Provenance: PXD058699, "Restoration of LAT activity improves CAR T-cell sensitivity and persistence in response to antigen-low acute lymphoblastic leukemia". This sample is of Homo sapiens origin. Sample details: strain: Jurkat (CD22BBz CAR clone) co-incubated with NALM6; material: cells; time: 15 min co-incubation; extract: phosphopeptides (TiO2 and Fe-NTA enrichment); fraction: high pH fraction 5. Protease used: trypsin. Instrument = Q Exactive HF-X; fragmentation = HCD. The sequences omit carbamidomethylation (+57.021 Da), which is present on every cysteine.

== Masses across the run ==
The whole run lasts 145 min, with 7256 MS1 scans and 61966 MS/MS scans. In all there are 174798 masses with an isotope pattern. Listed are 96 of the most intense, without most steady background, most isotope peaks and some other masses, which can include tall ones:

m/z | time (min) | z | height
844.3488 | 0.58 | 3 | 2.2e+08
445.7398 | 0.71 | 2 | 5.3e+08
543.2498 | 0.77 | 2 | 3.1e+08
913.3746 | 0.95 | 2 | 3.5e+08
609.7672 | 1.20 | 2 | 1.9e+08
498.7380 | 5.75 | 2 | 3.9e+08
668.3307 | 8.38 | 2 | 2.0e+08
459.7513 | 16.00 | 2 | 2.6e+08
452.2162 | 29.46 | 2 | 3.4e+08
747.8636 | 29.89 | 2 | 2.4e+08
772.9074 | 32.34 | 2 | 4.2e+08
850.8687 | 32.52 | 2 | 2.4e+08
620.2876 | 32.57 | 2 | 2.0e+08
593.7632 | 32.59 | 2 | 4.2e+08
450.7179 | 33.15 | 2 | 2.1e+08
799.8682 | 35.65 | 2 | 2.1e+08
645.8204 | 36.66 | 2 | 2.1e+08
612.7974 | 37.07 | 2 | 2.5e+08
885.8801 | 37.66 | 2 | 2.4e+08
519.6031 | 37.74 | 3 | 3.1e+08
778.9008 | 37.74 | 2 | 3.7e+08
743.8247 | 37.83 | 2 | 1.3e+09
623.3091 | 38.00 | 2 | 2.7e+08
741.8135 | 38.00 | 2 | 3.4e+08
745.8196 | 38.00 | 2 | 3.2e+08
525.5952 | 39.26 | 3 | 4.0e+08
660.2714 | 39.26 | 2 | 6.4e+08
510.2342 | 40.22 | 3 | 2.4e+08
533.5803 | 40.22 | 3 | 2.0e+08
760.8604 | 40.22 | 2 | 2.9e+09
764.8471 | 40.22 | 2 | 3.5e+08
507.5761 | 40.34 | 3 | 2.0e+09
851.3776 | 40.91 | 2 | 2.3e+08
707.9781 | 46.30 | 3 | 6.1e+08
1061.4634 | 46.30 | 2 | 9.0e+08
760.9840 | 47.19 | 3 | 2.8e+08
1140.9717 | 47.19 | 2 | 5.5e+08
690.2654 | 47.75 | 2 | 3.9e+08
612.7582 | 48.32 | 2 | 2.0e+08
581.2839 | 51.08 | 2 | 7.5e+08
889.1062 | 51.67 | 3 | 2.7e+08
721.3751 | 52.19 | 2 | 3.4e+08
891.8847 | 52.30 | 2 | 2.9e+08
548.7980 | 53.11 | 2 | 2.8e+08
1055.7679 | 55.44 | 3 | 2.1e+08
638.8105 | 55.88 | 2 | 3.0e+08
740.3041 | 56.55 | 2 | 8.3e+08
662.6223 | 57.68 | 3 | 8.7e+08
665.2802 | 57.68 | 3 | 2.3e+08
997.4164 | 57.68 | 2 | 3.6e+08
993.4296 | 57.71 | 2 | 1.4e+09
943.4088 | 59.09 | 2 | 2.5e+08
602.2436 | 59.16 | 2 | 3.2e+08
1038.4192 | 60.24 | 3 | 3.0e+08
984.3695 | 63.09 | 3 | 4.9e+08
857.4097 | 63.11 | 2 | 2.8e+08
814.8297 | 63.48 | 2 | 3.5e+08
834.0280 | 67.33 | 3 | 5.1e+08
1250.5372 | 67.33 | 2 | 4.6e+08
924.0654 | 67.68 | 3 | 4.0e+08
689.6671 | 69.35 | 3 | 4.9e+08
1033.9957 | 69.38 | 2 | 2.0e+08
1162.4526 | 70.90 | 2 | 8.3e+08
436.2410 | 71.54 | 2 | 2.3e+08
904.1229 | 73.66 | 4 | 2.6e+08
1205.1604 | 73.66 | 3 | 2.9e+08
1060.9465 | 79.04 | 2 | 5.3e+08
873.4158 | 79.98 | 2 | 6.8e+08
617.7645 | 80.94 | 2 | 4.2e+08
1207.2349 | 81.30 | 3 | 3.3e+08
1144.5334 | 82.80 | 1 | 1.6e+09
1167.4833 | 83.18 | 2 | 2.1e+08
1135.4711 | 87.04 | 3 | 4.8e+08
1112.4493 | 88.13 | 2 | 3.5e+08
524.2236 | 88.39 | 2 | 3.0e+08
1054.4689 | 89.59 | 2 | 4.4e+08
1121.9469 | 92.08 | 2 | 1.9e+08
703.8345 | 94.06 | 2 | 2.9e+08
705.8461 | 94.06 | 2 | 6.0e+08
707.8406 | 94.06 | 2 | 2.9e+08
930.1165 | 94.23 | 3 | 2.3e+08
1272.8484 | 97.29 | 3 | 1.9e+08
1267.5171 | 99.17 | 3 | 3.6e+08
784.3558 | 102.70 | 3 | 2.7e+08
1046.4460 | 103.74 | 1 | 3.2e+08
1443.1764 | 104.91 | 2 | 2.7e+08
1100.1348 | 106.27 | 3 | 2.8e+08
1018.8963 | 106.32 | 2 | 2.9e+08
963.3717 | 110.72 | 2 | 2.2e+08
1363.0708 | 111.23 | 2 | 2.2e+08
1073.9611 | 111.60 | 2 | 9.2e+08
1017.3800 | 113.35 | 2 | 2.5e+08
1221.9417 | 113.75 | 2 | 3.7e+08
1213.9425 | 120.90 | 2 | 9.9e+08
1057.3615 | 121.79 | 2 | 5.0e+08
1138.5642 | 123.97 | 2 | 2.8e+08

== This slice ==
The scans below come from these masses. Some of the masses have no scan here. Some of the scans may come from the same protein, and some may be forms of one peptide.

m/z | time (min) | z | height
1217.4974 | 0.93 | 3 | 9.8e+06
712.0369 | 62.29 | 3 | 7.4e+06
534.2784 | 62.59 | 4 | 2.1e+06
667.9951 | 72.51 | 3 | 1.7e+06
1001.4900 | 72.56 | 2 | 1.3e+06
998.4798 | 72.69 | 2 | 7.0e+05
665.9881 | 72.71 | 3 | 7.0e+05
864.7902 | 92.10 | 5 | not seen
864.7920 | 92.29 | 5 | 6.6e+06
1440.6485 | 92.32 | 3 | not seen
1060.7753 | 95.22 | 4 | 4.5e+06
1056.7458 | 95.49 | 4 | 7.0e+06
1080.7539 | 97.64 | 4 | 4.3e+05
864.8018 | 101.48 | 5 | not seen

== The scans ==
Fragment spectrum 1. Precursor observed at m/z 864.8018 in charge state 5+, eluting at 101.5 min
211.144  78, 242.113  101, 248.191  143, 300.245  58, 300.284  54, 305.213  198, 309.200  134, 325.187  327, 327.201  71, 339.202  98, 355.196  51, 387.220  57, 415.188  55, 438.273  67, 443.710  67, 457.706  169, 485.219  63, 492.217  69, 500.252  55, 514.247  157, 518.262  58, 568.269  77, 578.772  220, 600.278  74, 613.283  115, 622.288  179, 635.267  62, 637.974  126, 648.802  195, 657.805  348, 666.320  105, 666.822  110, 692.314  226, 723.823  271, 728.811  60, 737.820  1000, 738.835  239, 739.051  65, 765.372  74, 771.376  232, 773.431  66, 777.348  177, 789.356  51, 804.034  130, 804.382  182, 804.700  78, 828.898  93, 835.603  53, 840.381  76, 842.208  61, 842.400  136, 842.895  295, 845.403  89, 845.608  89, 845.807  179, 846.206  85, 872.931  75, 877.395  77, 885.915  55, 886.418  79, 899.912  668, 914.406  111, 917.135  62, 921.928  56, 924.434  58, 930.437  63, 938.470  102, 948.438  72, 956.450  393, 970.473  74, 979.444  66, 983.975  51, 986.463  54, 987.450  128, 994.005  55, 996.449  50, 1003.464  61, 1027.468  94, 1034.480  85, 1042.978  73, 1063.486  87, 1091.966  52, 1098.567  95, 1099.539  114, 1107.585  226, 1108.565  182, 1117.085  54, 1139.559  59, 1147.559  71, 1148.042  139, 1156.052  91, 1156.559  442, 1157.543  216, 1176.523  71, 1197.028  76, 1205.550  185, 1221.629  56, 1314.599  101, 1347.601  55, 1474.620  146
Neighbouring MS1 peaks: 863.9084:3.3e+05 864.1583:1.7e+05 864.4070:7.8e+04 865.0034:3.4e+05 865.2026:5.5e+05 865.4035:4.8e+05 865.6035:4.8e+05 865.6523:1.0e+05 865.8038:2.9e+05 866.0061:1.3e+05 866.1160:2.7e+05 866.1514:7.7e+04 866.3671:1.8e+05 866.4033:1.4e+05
Peak labels: {"211.144": "internal-PL", "248.191": "y(2)+", "325.187": "internal-PLN", "339.202": "internal-PLQ", "387.220": "y(6)++", "415.188": "y(3)+", "438.273": "internal-PLNL", "457.706": "b(8)++", "485.219": "internal-CPLN", "492.217": "b(13)+++", "514.247": "b(9)++", "518.262": "y(8)-H2O++", "578.772": "b(10)++", "600.278": "b(16)+++", "613.283": "b(11)-H2O++", "622.288": "b(11)++", "637.974": "b(17)+++", "648.802": "b(12)-H2O++", "657.805": "b(12)++", "728.811": "b(13)-H2O++", "737.820": "b(13)++", "773.431": "y(6)+", "777.348": "b(7)+", "842.895": "b(15)++", "872.931": "y(15)-H3PO4++", "899.912": "b(16)++", "914.406": "b(8)+", "921.928": "y(15)++", "956.450": "b(17)++", "1314.599": "b(12)+", "1347.601": "y(10)+", "1474.620": "b(13)+"}
Leading candidate: DR[Label:13C(6)]EGPTDHLESACPLNLPLQNNHTAADMYLS[Phospho]PVR[Label:13C(6)]S[Phospho]PK[Label:2H(4)]
P(correct): 0.80
Close rivals: DR[Label:13C(6)]EGPTDHLESACPLNLPLQNNHTAADMY[Phospho]LSPVR[Label:13C(6)]S[Phospho]PK[Label:2H(4)] - 0.05; other - 0.15
Too few site-determining ions to place the modification firmly.

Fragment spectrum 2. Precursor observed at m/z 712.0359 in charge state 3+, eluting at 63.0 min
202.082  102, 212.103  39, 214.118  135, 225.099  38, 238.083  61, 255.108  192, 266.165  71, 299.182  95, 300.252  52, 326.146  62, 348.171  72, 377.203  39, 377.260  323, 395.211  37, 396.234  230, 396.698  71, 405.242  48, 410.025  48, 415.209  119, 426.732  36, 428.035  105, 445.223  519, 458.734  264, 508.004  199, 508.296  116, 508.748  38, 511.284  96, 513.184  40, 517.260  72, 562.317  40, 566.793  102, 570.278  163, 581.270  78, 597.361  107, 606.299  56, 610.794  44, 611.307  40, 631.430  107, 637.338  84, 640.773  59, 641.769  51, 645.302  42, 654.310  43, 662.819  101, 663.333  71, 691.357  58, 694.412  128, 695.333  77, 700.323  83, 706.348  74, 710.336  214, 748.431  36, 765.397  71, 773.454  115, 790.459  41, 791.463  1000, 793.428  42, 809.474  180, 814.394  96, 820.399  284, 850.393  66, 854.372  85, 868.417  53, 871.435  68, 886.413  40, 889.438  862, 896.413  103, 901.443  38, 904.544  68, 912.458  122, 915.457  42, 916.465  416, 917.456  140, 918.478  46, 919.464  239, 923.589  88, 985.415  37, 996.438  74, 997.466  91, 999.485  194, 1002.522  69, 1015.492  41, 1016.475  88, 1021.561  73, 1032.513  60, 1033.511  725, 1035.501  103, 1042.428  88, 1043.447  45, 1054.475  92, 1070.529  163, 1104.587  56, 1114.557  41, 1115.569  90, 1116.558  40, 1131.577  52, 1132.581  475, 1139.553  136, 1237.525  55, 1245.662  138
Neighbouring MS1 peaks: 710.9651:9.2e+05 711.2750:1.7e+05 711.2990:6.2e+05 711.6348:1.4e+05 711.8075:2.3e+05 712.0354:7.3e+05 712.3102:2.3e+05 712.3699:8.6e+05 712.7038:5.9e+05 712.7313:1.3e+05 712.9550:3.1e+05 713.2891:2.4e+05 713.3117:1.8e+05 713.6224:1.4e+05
Peak labels: {"202.082": "internal-SN", "214.118": "internal-VN", "299.182": "y(5)-H3PO4++", "348.171": "y(5)++", "377.260": "y(3)+", "396.234": "y(7)-H3PO4++", "396.698": "y(6)++", "445.223": "y(7)++", "508.748": "b(9)-NH3++", "513.184": "internal-PPHT[Phospho]", "517.260": "b(9)++", "562.317": "b(5)+", "566.793": "b(10)++", "597.361": "y(5)-H3PO4+", "691.357": "b(6)+", "694.412": "y(6)-H3PO4+", "695.333": "y(5)+", "791.463": "y(7)-H3PO4+", "820.399": "b(7)+", "871.435": "y(7)-H2O+", "889.438": "y(7)+", "904.544": "y(8)-H3PO4+", "919.464": "b(8)+", "1002.522": "y(8)+", "1015.492": "b(9)-H2O+", "1016.475": "b(9)-NH3+", "1033.511": "b(9)+", "1104.587": "a(10)+", "1132.581": "b(10)+", "1245.662": "b(11)+"}
Leading candidate: K[Label:2H(4)]SNLDEEVNVIPPHT[Phospho]PVR[Label:13C(6)]
P(correct): 0.99

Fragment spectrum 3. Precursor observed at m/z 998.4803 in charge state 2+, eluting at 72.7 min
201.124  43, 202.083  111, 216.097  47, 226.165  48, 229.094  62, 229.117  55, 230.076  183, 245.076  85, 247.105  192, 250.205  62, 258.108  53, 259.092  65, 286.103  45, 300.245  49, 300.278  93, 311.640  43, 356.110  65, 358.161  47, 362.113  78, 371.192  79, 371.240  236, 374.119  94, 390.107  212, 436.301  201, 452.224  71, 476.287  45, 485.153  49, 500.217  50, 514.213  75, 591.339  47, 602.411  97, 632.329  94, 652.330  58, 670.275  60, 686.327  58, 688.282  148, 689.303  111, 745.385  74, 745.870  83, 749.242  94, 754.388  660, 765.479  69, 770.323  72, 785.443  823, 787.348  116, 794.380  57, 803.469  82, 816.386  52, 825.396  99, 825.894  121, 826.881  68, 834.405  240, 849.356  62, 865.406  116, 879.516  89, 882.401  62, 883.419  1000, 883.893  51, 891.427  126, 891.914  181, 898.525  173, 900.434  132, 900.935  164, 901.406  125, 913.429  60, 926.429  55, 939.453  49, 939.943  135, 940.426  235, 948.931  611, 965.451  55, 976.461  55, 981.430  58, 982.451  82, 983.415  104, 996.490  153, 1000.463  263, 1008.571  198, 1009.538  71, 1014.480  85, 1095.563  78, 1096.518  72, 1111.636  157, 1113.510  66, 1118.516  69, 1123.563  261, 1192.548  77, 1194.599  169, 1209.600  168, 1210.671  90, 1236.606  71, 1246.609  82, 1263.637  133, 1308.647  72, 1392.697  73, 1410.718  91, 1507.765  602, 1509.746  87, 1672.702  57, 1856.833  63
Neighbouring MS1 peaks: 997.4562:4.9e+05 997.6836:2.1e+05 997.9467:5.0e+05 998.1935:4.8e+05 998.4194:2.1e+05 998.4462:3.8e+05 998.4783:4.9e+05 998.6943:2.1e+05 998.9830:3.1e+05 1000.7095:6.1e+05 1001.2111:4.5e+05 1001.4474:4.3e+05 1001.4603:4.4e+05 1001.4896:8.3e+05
Peak labels: {"202.083": "b(2)+", "356.110": "internal-DEE-H2O", "358.161": "internal-LDE", "371.240": "y(3)+", "374.119": "internal-DEE", "591.339": "y(5)-H3PO4+", "670.275": "b(6)-H2O+", "688.282": "b(6)+", "689.303": "y(5)+", "770.323": "b(7)-NH3+", "785.443": "y(7)-H3PO4+", "787.348": "b(7)+", "865.406": "y(7)-H2O+", "883.419": "y(7)+", "898.525": "y(8)-H3PO4+", "901.406": "b(8)+", "982.451": "b(9)-H2O+", "983.415": "b(9)-NH3+", "996.490": "y(8)+", "1000.463": "b(9)+", "1095.563": "y(9)+", "1096.518": "b(10)-NH3+", "1111.636": "y(10)-H3PO4+", "1209.600": "y(10)+"}
Leading candidate: SNLDEEVNVIPPHT[Phospho]PVR
P(correct): 0.99

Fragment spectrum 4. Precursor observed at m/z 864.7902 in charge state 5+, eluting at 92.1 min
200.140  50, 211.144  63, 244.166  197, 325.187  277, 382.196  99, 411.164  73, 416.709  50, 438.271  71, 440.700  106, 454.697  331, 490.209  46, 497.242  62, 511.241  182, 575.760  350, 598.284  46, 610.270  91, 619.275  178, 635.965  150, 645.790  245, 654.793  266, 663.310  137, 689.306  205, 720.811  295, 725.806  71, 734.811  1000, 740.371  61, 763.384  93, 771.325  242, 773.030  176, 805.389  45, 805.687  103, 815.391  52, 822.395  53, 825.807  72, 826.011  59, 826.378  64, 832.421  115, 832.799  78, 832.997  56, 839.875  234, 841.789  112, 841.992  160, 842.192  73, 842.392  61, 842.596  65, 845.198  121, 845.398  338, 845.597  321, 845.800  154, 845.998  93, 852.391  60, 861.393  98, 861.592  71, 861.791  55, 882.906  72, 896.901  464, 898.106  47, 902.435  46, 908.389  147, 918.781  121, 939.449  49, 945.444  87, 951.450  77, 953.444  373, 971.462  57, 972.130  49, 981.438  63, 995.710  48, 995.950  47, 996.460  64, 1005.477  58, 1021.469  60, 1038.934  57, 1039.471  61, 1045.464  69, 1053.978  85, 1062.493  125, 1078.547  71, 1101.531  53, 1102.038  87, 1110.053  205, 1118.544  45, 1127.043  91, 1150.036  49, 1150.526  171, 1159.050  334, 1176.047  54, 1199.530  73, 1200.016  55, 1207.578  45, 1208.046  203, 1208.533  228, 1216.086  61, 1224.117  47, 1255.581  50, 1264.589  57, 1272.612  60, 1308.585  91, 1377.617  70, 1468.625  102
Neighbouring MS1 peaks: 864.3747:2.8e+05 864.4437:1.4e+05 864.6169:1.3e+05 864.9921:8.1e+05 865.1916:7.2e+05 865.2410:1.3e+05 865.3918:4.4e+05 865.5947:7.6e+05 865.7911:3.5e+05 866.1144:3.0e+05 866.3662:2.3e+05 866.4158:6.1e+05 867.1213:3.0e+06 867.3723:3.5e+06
Peak labels: {"211.144": "internal-PL", "244.166": "y(2)+", "325.187": "internal-PLN", "382.196": "y(6)++", "411.164": "y(3)+", "416.709": "y(7)-H3PO4++", "438.271": "internal-PLNL", "454.697": "b(8)++", "490.209": "b(13)+++", "511.241": "b(9)++", "575.760": "b(10)++", "610.270": "b(11)-H2O++", "619.275": "b(11)++", "635.965": "b(17)+++", "645.790": "b(12)-H2O++", "654.793": "b(12)++", "725.806": "b(13)-H2O++", "734.811": "b(13)++", "763.384": "y(6)+", "771.325": "b(7)+", "805.687": "y(20)+++", "832.421": "y(7)-H3PO4+", "839.875": "b(15)++", "841.789": "y(36)^5", "841.992": "y(36)^5 iso1", "842.192": "y(36)^5 iso2", "842.392": "y(36)^5 iso3", "845.198": "precursor-H3PO4^5", "845.398": "precursor-H3PO4^5 iso1", "845.597": "precursor-H3PO4^5 iso2", "845.800": "precursor-H3PO4^5 iso3", "861.393": "precursor-NH3^5", "861.592": "precursor-NH3^5 iso1", "861.791": "precursor-NH3^5 iso2", "896.901": "b(16)++", "908.389": "b(8)+", "951.450": "b(26)+++", "953.444": "b(17)++", "1021.469": "b(9)+", "1038.934": "y(17)++", "1053.978": "y(18)-H3PO4++", "1150.526": "b(10)+", "1159.050": "y(20)-H3PO4++", "1199.530": "y(20)-NH3++", "1208.046": "y(20)++", "1255.581": "y(10)-H3PO4+", "1264.589": "y(21)++", "1272.612": "y(22)-H3PO4++", "1308.585": "b(12)+", "1468.625": "b(13)+"}
Leading candidate: DREGPTDHLESACPLNLPLQNNHTAADM[Oxidation]YLS[Phospho]PVRS[Phospho]PK
P(correct): 0.90
Close rivals: DREGPTDHLESACPLNLPLQNNHT[Phospho]AADM[Oxidation]YLSPVRS[Phospho]PK - 0.05
Too few site-determining ions to place the modification firmly.

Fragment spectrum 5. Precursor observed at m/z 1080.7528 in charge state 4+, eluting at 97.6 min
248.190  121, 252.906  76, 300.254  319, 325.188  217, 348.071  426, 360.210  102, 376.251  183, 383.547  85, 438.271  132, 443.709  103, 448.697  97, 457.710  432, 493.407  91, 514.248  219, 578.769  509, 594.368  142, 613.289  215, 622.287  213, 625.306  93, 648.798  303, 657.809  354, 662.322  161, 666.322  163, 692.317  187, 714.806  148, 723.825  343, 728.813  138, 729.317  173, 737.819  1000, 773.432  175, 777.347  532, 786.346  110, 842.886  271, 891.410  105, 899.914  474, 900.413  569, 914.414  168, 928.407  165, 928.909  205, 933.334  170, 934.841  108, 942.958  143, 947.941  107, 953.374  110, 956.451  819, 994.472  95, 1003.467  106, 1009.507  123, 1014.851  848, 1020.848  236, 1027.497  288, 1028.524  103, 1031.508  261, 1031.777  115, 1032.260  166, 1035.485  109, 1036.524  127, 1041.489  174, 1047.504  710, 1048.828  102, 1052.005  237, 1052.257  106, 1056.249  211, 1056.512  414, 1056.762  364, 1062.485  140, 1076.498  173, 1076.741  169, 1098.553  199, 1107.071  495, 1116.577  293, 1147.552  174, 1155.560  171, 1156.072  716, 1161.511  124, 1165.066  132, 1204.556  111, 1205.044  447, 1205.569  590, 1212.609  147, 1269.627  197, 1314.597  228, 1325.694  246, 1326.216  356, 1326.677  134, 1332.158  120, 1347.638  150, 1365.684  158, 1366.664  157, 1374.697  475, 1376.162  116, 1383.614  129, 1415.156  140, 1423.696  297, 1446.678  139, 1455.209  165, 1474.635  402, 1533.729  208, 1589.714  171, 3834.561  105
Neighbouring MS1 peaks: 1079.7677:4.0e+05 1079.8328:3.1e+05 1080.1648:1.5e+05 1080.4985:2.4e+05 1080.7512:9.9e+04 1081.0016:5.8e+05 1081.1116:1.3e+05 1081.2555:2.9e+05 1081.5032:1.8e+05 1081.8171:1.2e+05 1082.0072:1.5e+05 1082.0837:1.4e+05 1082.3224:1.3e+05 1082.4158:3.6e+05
Peak labels: {"248.190": "y(2)+", "325.188": "internal-PLN", "438.271": "internal-PLNL", "448.697": "b(8)-H2O++", "457.710": "b(8)++", "514.248": "b(9)++", "578.769": "b(10)++", "613.289": "b(11)-H2O++", "622.287": "b(11)++", "648.798": "b(12)-H2O++", "657.809": "b(12)++", "662.322": "b(6)+", "728.813": "b(13)-H2O++", "729.317": "b(13)-NH3++", "737.819": "b(13)++", "773.432": "y(6)+", "777.347": "b(7)+", "786.346": "b(14)++", "842.886": "b(15)++", "891.410": "b(16)-NH3++", "899.914": "b(16)++", "900.413": "b(16)++ iso1", "914.414": "b(8)+", "947.941": "b(17)-NH3++", "956.451": "b(17)++", "1027.497": "b(9)+", "1035.485": "b(28)+++", "1052.005": "y(36)++++", "1052.257": "y(36)++++ iso1", "1056.249": "precursor-H3PO4++++", "1076.498": "precursor-NH3++++", "1076.741": "precursor-NH3++++ iso1", "1156.072": "y(20)-H3PO4++", "1205.044": "y(20)++", "1212.609": "y(21)-H3PO4++", "1269.627": "y(22)-H3PO4++", "1314.597": "b(12)+", "1347.638": "y(10)+", "1366.664": "y(23)-NH3++", "1374.697": "y(24)-H3PO4++", "1415.156": "y(24)-NH3++", "1423.696": "y(24)++", "1474.635": "b(13)+", "1533.729": "y(27)-H3PO4++"}
Leading candidate: DR[Label:13C(6)]EGPTDHLESACPLNLPLQNNHTAADMYLS[Phospho]PVR[Label:13C(6)]S[Phospho]PK[Label:2H(4)]
P(correct): 0.75
Close rivals: DR[Label:13C(6)]EGPTDHLESACPLNLPLQNNHTAADMY[Phospho]LSPVR[Label:13C(6)]S[Phospho]PK[Label:2H(4)] - 0.10; other - 0.15
Too few site-determining ions to place the modification firmly.

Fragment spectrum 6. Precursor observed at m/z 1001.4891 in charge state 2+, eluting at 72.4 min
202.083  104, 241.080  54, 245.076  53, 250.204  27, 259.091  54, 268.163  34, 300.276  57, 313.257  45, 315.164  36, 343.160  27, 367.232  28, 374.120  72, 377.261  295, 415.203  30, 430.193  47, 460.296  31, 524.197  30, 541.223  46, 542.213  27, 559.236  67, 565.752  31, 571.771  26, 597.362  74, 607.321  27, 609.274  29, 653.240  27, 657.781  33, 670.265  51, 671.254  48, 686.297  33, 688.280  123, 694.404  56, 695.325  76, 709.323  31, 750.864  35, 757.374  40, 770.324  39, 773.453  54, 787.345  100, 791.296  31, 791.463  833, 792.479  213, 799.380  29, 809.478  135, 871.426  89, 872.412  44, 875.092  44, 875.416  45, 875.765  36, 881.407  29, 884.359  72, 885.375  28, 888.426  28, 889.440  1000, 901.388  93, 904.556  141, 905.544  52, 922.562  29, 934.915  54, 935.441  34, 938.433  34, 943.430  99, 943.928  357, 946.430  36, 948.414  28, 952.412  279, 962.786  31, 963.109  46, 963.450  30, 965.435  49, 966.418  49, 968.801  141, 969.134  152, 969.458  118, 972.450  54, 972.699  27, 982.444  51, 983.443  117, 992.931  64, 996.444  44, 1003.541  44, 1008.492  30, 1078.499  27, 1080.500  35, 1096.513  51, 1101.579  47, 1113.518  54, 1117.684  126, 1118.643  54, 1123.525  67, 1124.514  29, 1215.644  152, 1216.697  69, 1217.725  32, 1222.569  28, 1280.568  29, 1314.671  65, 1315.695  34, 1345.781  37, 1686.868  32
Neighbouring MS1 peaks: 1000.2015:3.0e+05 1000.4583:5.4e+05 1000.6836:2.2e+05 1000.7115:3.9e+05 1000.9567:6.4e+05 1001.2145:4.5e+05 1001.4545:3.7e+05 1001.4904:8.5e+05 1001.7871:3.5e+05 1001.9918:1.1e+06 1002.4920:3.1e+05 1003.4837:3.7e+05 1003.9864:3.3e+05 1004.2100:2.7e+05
Compared with scan 3, the neutral mass is about 6.02 Da heavier. Shared peaks include that scan's b(2)+, b(6)+, b(7)+ and b(8)+. Moved by the same mass: that scan's y(3)+ to 377.261, y(5)+ to 695.325, y(7)+ to 889.440, y(9)+ to 1101.579, y(10)+ to 1215.644.
Peak labels: {"202.083": "b(2)+", "241.080": "internal-EE-H2O", "245.076": "internal-DE", "259.091": "internal-EE", "315.164": "b(3)+", "343.160": "internal-NLD", "374.120": "internal-DEE", "377.261": "y(3)+", "430.193": "b(4)+", "460.296": "y(4)-H3PO4+", "541.223": "b(5)-H2O+", "542.213": "b(5)-NH3+", "559.236": "b(5)+", "597.362": "y(5)-H3PO4+", "670.265": "b(6)-H2O+", "671.254": "b(6)-NH3+", "688.280": "b(6)+", "694.404": "y(6)-H3PO4+", "695.325": "y(5)+", "770.324": "b(7)-NH3+", "787.345": "b(7)+", "791.463": "y(7)-H3PO4+", "871.426": "y(7)-H2O+", "872.412": "y(7)-NH3+", "884.359": "b(8)-NH3+", "889.440": "y(7)+", "901.388": "b(8)+", "904.556": "y(8)-H3PO4+", "982.444": "b(9)-H2O+", "983.443": "b(9)-NH3+", "1096.513": "b(10)-NH3+", "1101.579": "y(9)+", "1215.644": "y(10)+", "1345.781": "y(12)-H3PO4+"}
Leading candidate: SNLDEEVNVIPPHT[Phospho]PVR[Label:13C(6)]
P(correct): 0.99

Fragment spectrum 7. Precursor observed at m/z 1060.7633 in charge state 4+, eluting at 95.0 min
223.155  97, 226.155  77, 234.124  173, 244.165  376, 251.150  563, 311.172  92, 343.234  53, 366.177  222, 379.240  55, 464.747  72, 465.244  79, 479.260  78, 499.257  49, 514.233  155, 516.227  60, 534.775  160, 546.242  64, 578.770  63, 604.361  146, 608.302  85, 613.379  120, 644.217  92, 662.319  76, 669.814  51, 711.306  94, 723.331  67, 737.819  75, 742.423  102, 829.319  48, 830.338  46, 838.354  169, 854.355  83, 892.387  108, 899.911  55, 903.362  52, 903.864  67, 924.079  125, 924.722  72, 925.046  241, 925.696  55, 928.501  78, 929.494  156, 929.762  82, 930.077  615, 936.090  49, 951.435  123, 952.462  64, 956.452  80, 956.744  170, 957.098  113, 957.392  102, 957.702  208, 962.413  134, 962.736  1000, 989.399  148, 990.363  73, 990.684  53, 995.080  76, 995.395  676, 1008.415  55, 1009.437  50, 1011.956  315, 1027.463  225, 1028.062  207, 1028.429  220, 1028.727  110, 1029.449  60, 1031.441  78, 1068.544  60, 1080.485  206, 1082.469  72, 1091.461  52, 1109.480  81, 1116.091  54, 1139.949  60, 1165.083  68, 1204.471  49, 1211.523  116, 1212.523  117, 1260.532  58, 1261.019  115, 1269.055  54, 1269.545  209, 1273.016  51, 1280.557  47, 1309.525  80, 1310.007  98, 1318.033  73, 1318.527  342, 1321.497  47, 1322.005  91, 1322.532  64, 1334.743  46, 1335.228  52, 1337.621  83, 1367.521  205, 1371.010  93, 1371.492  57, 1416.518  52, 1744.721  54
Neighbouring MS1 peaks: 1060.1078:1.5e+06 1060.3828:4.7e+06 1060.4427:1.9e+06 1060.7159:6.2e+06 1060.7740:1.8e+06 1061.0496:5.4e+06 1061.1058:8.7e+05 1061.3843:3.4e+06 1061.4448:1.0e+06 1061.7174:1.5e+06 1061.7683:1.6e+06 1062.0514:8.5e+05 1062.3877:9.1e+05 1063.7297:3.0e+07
Peak labels: none
Leading candidate: none found

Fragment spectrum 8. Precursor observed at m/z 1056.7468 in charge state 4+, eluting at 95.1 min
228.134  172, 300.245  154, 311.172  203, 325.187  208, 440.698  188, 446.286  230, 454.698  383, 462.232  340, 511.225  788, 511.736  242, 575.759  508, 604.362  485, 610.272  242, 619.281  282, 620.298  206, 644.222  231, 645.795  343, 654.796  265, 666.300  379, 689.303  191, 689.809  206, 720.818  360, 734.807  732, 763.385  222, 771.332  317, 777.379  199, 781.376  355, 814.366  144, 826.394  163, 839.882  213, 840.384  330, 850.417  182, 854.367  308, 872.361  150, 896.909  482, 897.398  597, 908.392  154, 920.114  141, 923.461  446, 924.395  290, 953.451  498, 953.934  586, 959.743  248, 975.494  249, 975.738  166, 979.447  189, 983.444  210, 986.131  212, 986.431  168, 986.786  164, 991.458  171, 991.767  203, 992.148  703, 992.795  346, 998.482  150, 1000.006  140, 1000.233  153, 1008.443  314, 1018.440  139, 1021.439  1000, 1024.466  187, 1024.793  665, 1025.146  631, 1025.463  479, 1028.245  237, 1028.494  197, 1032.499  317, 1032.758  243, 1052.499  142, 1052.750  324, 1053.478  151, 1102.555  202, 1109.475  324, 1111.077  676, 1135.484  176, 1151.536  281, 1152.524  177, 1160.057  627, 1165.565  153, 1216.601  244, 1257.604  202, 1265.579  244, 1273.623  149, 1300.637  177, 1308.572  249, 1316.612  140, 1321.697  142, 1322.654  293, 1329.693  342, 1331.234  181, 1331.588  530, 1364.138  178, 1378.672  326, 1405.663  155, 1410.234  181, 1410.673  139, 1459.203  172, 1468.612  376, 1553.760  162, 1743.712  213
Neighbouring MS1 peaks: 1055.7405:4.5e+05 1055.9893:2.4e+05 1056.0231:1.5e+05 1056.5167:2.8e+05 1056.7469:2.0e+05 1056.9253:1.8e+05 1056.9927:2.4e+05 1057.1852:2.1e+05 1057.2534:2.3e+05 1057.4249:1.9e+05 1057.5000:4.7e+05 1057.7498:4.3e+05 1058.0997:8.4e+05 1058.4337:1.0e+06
Compared with scan 4, the neutral mass is about 95.96 Da lighter. Recurring here: that scan's b(12)+, b(12)++, b(13)+, b(13)++, b(15)++, b(16)++, b(17)++ and y(6)+. Shifted by that mass, divided by the ion's charge: scan 4's y(20)++ to 1160.057, y(21)++ to 1216.601.
Peak labels: {"325.187": "internal-PLN", "454.698": "b(8)++", "575.759": "b(10)++", "610.272": "b(11)-H2O++", "619.281": "b(11)++", "620.298": "y(10)-H2O++", "645.795": "b(12)-H2O++", "654.796": "b(12)++", "734.807": "b(13)++", "763.385": "y(6)+", "771.332": "b(7)+", "839.882": "b(15)++", "840.384": "b(15)++ iso1", "850.417": "y(7)+", "896.909": "b(16)++", "908.392": "b(8)+", "953.451": "b(17)++", "1052.499": "precursor-NH3++++", "1052.750": "precursor-NH3++++ iso1", "1111.077": "y(20)-H3PO4++", "1151.536": "y(20)-NH3++", "1160.057": "y(20)++", "1216.601": "y(21)++", "1257.604": "y(10)+", "1273.623": "y(22)++", "1308.572": "b(12)+", "1329.693": "y(24)-H3PO4++", "1378.672": "y(24)++", "1468.612": "b(13)+"}
Leading candidate: DREGPTDHLESACPLNLPLQNNHTAADMYLSPVRS[Phospho]PK
P(correct): 0.50
Close rivals: DREGPTDHLESACPLNLPLQNNHTAADMY[Phospho]LSPVRSPK - 0.30; DREGPTDHLESACPLNLPLQNNHTAADMYLS[Phospho]PVRSPK - 0.05
Too few site-determining ions to place the modification firmly.

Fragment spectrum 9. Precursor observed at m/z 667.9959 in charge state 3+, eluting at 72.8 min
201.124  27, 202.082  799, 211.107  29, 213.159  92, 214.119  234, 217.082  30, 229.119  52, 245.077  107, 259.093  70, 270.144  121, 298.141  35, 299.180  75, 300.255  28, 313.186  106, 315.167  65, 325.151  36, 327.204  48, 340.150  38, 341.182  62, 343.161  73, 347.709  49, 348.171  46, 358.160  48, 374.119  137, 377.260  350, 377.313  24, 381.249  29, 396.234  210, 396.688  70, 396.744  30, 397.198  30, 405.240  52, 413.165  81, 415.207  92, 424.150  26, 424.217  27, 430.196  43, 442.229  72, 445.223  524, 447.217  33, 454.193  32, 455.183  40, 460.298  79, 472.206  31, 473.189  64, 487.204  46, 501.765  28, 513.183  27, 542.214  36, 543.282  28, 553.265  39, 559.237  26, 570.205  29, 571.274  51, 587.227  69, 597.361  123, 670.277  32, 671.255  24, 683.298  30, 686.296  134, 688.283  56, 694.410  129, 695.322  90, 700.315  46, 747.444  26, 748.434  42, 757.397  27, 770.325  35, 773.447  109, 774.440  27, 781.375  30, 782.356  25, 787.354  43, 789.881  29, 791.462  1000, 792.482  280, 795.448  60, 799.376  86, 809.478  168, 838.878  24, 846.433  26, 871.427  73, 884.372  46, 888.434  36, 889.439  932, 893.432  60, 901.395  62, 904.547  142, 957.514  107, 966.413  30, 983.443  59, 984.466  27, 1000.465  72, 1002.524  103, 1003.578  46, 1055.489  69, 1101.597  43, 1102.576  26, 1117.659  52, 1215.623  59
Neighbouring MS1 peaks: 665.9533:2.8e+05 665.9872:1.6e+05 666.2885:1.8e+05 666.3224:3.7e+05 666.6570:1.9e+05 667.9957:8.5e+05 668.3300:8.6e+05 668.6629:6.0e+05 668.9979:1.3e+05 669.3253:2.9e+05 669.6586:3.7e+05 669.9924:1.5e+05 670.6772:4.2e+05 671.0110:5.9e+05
The same neutral mass as scan 6, in a different charge state and at about the same time. Shared peaks include scan 6's b(4)+, b(5)+, b(6)+, b(7)+, b(8)+, y(3)+, y(7)+ and y(9)+.
Peak labels: {"201.124": "internal-LD-CO", "202.082": "b(2)+", "213.159": "internal-VI", "214.119": "internal-VN", "217.082": "internal-DE-CO", "229.119": "internal-LD", "245.077": "internal-DE", "259.093": "internal-EE", "298.141": "b(3)-NH3+", "299.180": "y(5)-H3PO4++", "313.186": "internal-VNV", "315.167": "b(3)+", "327.204": "internal-NVI", "340.150": "internal-LDE-H2O", "343.161": "internal-NLD", "347.709": "y(6)-H3PO4++", "348.171": "y(5)++", "358.160": "internal-LDE", "374.119": "internal-DEE", "377.260": "y(3)+", "396.234": "y(7)-H3PO4++", "413.165": "b(4)-NH3+", "430.196": "b(4)+", "442.229": "internal-EVNV", "445.223": "y(7)++", "460.298": "y(4)-H3PO4+", "472.206": "internal-NLDE", "473.189": "internal-DEEV", "487.204": "internal-LDEE", "501.765": "y(8)++", "513.183": "internal-PPHT[Phospho]", "542.214": "b(5)-NH3+", "559.237": "b(5)+", "597.361": "y(5)-H3PO4+", "671.255": "b(6)-NH3+", "688.283": "b(6)+", "694.410": "y(6)-H3PO4+", "770.325": "b(7)-NH3+", "787.354": "b(7)+", "791.462": "y(7)-H3PO4+", "871.427": "y(7)-H2O+", "884.372": "b(8)-NH3+", "889.439": "y(7)+", "901.395": "b(8)+", "904.547": "y(8)-H3PO4+", "983.443": "b(9)-NH3+", "1000.465": "b(9)+", "1002.524": "y(8)+", "1101.597": "y(9)+", "1117.659": "y(10)-H3PO4+"}
Leading candidate: SNLDEEVNVIPPHT[Phospho]PVR[Label:13C(6)]
P(correct): 0.99

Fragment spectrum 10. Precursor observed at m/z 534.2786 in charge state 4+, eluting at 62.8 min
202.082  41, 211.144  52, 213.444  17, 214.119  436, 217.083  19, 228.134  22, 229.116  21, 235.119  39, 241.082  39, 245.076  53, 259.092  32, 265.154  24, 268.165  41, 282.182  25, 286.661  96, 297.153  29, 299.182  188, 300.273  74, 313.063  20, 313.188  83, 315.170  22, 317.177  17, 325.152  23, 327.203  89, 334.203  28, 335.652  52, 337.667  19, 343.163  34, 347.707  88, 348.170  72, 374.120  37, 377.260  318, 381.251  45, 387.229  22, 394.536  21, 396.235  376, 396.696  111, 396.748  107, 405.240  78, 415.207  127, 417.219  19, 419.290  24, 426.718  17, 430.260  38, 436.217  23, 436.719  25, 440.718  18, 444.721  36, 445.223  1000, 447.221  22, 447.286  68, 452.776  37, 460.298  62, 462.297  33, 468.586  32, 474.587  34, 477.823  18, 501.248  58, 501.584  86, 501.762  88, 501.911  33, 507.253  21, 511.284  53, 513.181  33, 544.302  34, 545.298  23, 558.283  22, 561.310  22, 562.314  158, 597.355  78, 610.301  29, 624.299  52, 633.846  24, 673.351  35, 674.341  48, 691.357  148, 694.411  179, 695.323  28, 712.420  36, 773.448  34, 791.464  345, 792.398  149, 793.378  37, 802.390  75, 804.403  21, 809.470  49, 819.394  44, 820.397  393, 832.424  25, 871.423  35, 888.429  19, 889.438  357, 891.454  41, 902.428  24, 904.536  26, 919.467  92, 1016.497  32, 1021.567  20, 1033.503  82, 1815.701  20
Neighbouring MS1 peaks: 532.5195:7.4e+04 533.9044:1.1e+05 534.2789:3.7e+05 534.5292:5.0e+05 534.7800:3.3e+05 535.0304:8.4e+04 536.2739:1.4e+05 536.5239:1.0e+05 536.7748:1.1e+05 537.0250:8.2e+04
Same neutral mass as scan 2, in a different charge state and at about the same time. Recurring here: that scan's b(7)+, b(8)+, b(9)+, y(3)+, y(5)++, y(6)++, y(7)+ and y(7)++.
Peak labels: {"202.082": "internal-SN", "211.144": "internal-IP", "214.119": "internal-VN", "217.083": "internal-DE-CO", "228.134": "internal-NL", "235.119": "internal-PH", "241.082": "internal-EE-H2O", "245.076": "internal-DE", "259.092": "internal-EE", "297.153": "y(7)+++", "299.182": "y(5)-H3PO4++", "313.188": "internal-VNV", "317.177": "b(3)-NH3+", "327.203": "internal-NVI", "334.203": "b(3)+", "337.667": "b(6)-NH3++", "343.163": "internal-NLD", "347.707": "y(6)-H3PO4++", "348.170": "y(5)++", "374.120": "internal-DEE", "377.260": "y(3)+", "396.235": "y(7)-H3PO4++", "396.696": "y(6)++", "419.290": "a(4)+", "430.260": "b(4)-NH3+", "436.217": "y(7)-H2O++", "436.719": "y(7)-H2O++ iso1", "445.223": "y(7)++", "447.286": "b(4)+", "452.776": "y(8)-H3PO4++", "460.298": "y(4)-H3PO4+", "501.248": "y(17)++++", "501.762": "y(8)++", "544.302": "b(5)-H2O+", "562.314": "b(5)+", "597.355": "y(5)-H3PO4+", "673.351": "b(6)-H2O+", "691.357": "b(6)+", "694.411": "y(6)-H3PO4+", "791.464": "y(7)-H3PO4+", "792.398": "a(7)+", "802.390": "b(7)-H2O+", "820.397": "b(7)+", "871.423": "y(7)-H2O+", "889.438": "y(7)+", "904.536": "y(8)-H3PO4+", "919.467": "b(8)+", "1033.503": "b(9)+"}
Leading candidate: K[Label:2H(4)]SNLDEEVNVIPPHT[Phospho]PVR[Label:13C(6)]
P(correct): 0.99

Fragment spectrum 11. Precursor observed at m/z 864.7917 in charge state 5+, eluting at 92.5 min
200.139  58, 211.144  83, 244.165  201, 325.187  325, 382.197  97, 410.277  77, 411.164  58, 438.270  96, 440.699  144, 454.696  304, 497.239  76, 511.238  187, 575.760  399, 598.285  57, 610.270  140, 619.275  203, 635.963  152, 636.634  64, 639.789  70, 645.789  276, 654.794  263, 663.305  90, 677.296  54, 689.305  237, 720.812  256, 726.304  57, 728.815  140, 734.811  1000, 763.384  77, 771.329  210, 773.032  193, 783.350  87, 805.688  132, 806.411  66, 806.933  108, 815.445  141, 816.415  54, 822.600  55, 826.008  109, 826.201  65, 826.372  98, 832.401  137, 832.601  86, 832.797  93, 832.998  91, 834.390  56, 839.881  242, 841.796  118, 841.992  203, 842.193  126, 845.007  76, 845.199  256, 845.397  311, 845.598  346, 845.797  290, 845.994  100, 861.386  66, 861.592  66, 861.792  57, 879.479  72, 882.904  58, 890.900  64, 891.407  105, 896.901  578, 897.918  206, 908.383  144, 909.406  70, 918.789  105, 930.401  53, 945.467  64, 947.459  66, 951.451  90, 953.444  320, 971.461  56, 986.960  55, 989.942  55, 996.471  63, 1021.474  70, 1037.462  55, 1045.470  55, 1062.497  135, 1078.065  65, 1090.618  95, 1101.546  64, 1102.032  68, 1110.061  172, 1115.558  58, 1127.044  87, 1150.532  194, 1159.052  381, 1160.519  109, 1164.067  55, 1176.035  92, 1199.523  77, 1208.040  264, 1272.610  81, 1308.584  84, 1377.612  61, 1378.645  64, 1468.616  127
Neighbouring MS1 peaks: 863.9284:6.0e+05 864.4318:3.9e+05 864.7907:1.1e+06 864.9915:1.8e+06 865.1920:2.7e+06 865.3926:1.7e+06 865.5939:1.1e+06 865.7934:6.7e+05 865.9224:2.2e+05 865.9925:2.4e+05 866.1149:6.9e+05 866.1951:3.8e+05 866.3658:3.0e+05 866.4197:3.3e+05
Peak labels: {"211.144": "internal-PL", "244.165": "y(2)+", "325.187": "internal-PLN", "382.197": "y(6)++", "411.164": "y(3)+", "438.270": "internal-PLNL", "454.696": "b(8)++", "511.238": "b(9)++", "575.760": "b(10)++", "610.270": "b(11)-H2O++", "619.275": "b(11)++", "635.963": "b(17)+++", "645.789": "b(12)-H2O++", "654.794": "b(12)++", "726.304": "b(13)-NH3++", "734.811": "b(13)++", "763.384": "y(6)+", "771.329": "b(7)+", "805.688": "y(20)+++", "832.401": "y(7)-H2O+", "839.881": "b(15)++", "845.199": "precursor-H3PO4^5", "845.397": "precursor-H3PO4^5 iso1", "845.598": "precursor-H3PO4^5 iso2", "845.797": "precursor-H3PO4^5 iso3", "861.386": "precursor-NH3^5", "861.592": "precursor-NH3^5 iso1", "861.792": "precursor-NH3^5 iso2", "896.901": "b(16)++", "908.383": "b(8)+", "951.451": "y(24)+++", "953.444": "b(17)++", "989.942": "y(17)-H3PO4++", "1021.474": "b(9)+", "1159.052": "y(20)-H3PO4++", "1176.035": "y(20)-CH4SO++", "1199.523": "y(20)-NH3++", "1208.040": "y(20)++", "1272.610": "y(22)-H3PO4++", "1308.584": "b(12)+", "1468.616": "b(13)+"}
Leading candidate: DREGPTDHLESACPLNLPLQNNHT[Phospho]AADM[Oxidation]YLSPVRS[Phospho]PK
P(correct): 0.50
Close rivals: DREGPTDHLESACPLNLPLQNNHTAADM[Oxidation]YLS[Phospho]PVRS[Phospho]PK - 0.35; DREGPTDHLESACPLNLPLQNNH[Oxidation]TAADMYLS[Phospho]PVRS[Phospho]PK - 0.05
Too few site-determining ions to place the modification firmly.

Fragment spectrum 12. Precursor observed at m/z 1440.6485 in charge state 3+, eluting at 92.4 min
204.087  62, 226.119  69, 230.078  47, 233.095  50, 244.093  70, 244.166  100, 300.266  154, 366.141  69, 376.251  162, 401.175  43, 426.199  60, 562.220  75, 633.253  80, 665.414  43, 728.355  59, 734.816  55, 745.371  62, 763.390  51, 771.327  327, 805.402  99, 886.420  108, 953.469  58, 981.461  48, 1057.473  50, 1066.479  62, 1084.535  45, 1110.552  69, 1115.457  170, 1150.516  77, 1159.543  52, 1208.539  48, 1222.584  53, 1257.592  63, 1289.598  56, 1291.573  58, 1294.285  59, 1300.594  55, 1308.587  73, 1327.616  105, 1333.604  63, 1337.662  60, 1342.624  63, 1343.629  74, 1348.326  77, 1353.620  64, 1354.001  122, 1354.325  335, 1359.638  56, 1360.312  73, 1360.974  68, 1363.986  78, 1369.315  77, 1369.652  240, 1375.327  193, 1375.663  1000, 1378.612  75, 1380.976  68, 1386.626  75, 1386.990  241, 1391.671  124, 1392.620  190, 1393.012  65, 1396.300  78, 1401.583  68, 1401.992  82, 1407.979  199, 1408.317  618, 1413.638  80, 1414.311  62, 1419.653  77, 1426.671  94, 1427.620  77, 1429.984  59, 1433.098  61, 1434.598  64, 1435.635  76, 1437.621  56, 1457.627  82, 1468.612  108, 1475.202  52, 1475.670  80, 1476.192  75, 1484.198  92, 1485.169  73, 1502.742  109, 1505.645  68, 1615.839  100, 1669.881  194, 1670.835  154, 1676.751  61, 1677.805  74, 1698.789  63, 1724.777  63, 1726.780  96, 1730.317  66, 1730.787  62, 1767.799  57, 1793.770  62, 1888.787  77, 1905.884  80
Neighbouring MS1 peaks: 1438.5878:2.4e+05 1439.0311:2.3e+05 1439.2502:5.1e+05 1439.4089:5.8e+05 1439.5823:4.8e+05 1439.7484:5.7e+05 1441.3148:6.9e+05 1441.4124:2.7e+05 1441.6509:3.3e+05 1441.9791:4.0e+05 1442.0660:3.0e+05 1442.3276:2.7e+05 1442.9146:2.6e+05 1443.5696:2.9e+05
Peak labels: {"244.166": "y(2)+", "401.175": "b(3)+", "665.414": "y(6)-H3PO4+", "734.816": "b(13)++", "745.371": "y(6)-H2O+", "763.390": "y(6)+", "771.327": "b(7)+", "1150.516": "b(10)+", "1291.573": "b(12)-NH3+", "1308.587": "b(12)+", "1407.979": "precursor-H3PO4+++", "1408.317": "precursor-H3PO4+++ iso1", "1426.671": "b(26)++", "1468.612": "b(13)+", "1475.202": "b(27)-H2O++", "1475.670": "b(27)-NH3++", "1484.198": "b(27)++", "1730.317": "b(31)-H3PO4++", "1905.884": "b(17)+"}
Leading candidate: DREGPTDHLESACPLNLPLQNNHTAADM[Oxidation]YLS[Phospho]PVRS[Phospho]PK
P(correct): 0.45
Close rivals: DREGPTDHLESACPLNLPLQNNHT[Phospho]AADM[Oxidation]YLSPVRS[Phospho]PK - 0.40; other - 0.15
Too few site-determining ions to place the modification firmly.

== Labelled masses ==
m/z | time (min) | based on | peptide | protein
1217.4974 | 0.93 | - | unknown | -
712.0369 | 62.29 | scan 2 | K[Label:2H(4)]SNLDEEVNVIPPHT[Phospho]PVR[Label:13C(6)] | RB1
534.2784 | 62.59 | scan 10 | K[Label:2H(4)]SNLDEEVNVIPPHT[Phospho]PVR[Label:13C(6)] | RB1
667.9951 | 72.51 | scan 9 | SNLDEEVNVIPPHT[Phospho]PVR[Label:13C(6)] | RB1
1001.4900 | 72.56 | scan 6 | SNLDEEVNVIPPHT[Phospho]PVR[Label:13C(6)] | RB1
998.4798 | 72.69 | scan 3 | SNLDEEVNVIPPHT[Phospho]PVR | RB1
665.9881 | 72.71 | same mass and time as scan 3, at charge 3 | SNLDEEVNVIPPHT[Phospho]PVR | RB1
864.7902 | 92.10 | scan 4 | DREGPTDHLESACPLNLPLQNNHTAADM[Oxidation]YLS[Phospho]PVRS[Phospho]PK (site uncertain) | RB1
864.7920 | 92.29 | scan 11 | DREGPTDHLESACPLNLPLQNNHT[Phospho]AADM[Oxidation]YLSPVRS[Phospho]PK (site uncertain) | RB1
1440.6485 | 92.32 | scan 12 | DREGPTDHLESACPLNLPLQNNHTAADM[Oxidation]YLS[Phospho]PVRS[Phospho]PK (site uncertain) | RB1
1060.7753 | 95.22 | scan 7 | unknown | -
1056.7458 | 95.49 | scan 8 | DREGPTDHLESACPLNLPLQNNHTAADMYLSPVRS[Phospho]PK (site uncertain) | RB1
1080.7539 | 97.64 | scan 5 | DR[Label:13C(6)]EGPTDHLESACPLNLPLQNNHTAADMYLS[Phospho]PVR[Label:13C(6)]S[Phospho]PK[Label:2H(4)] (site uncertain) | RB1
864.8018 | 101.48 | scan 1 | DR[Label:13C(6)]EGPTDHLESACPLNLPLQNNHTAADMYLS[Phospho]PVR[Label:13C(6)]S[Phospho]PK[Label:2H(4)] (site uncertain) | RB1

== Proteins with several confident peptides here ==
- Scans 1, 2, 3, 4, 5, 6, 8, 9, 10, 11 and 12: 3 peptides of Retinoblastoma-associated protein (RB1, P06400). These scans cover residues 359-376 and 578-614 of its 928 residues.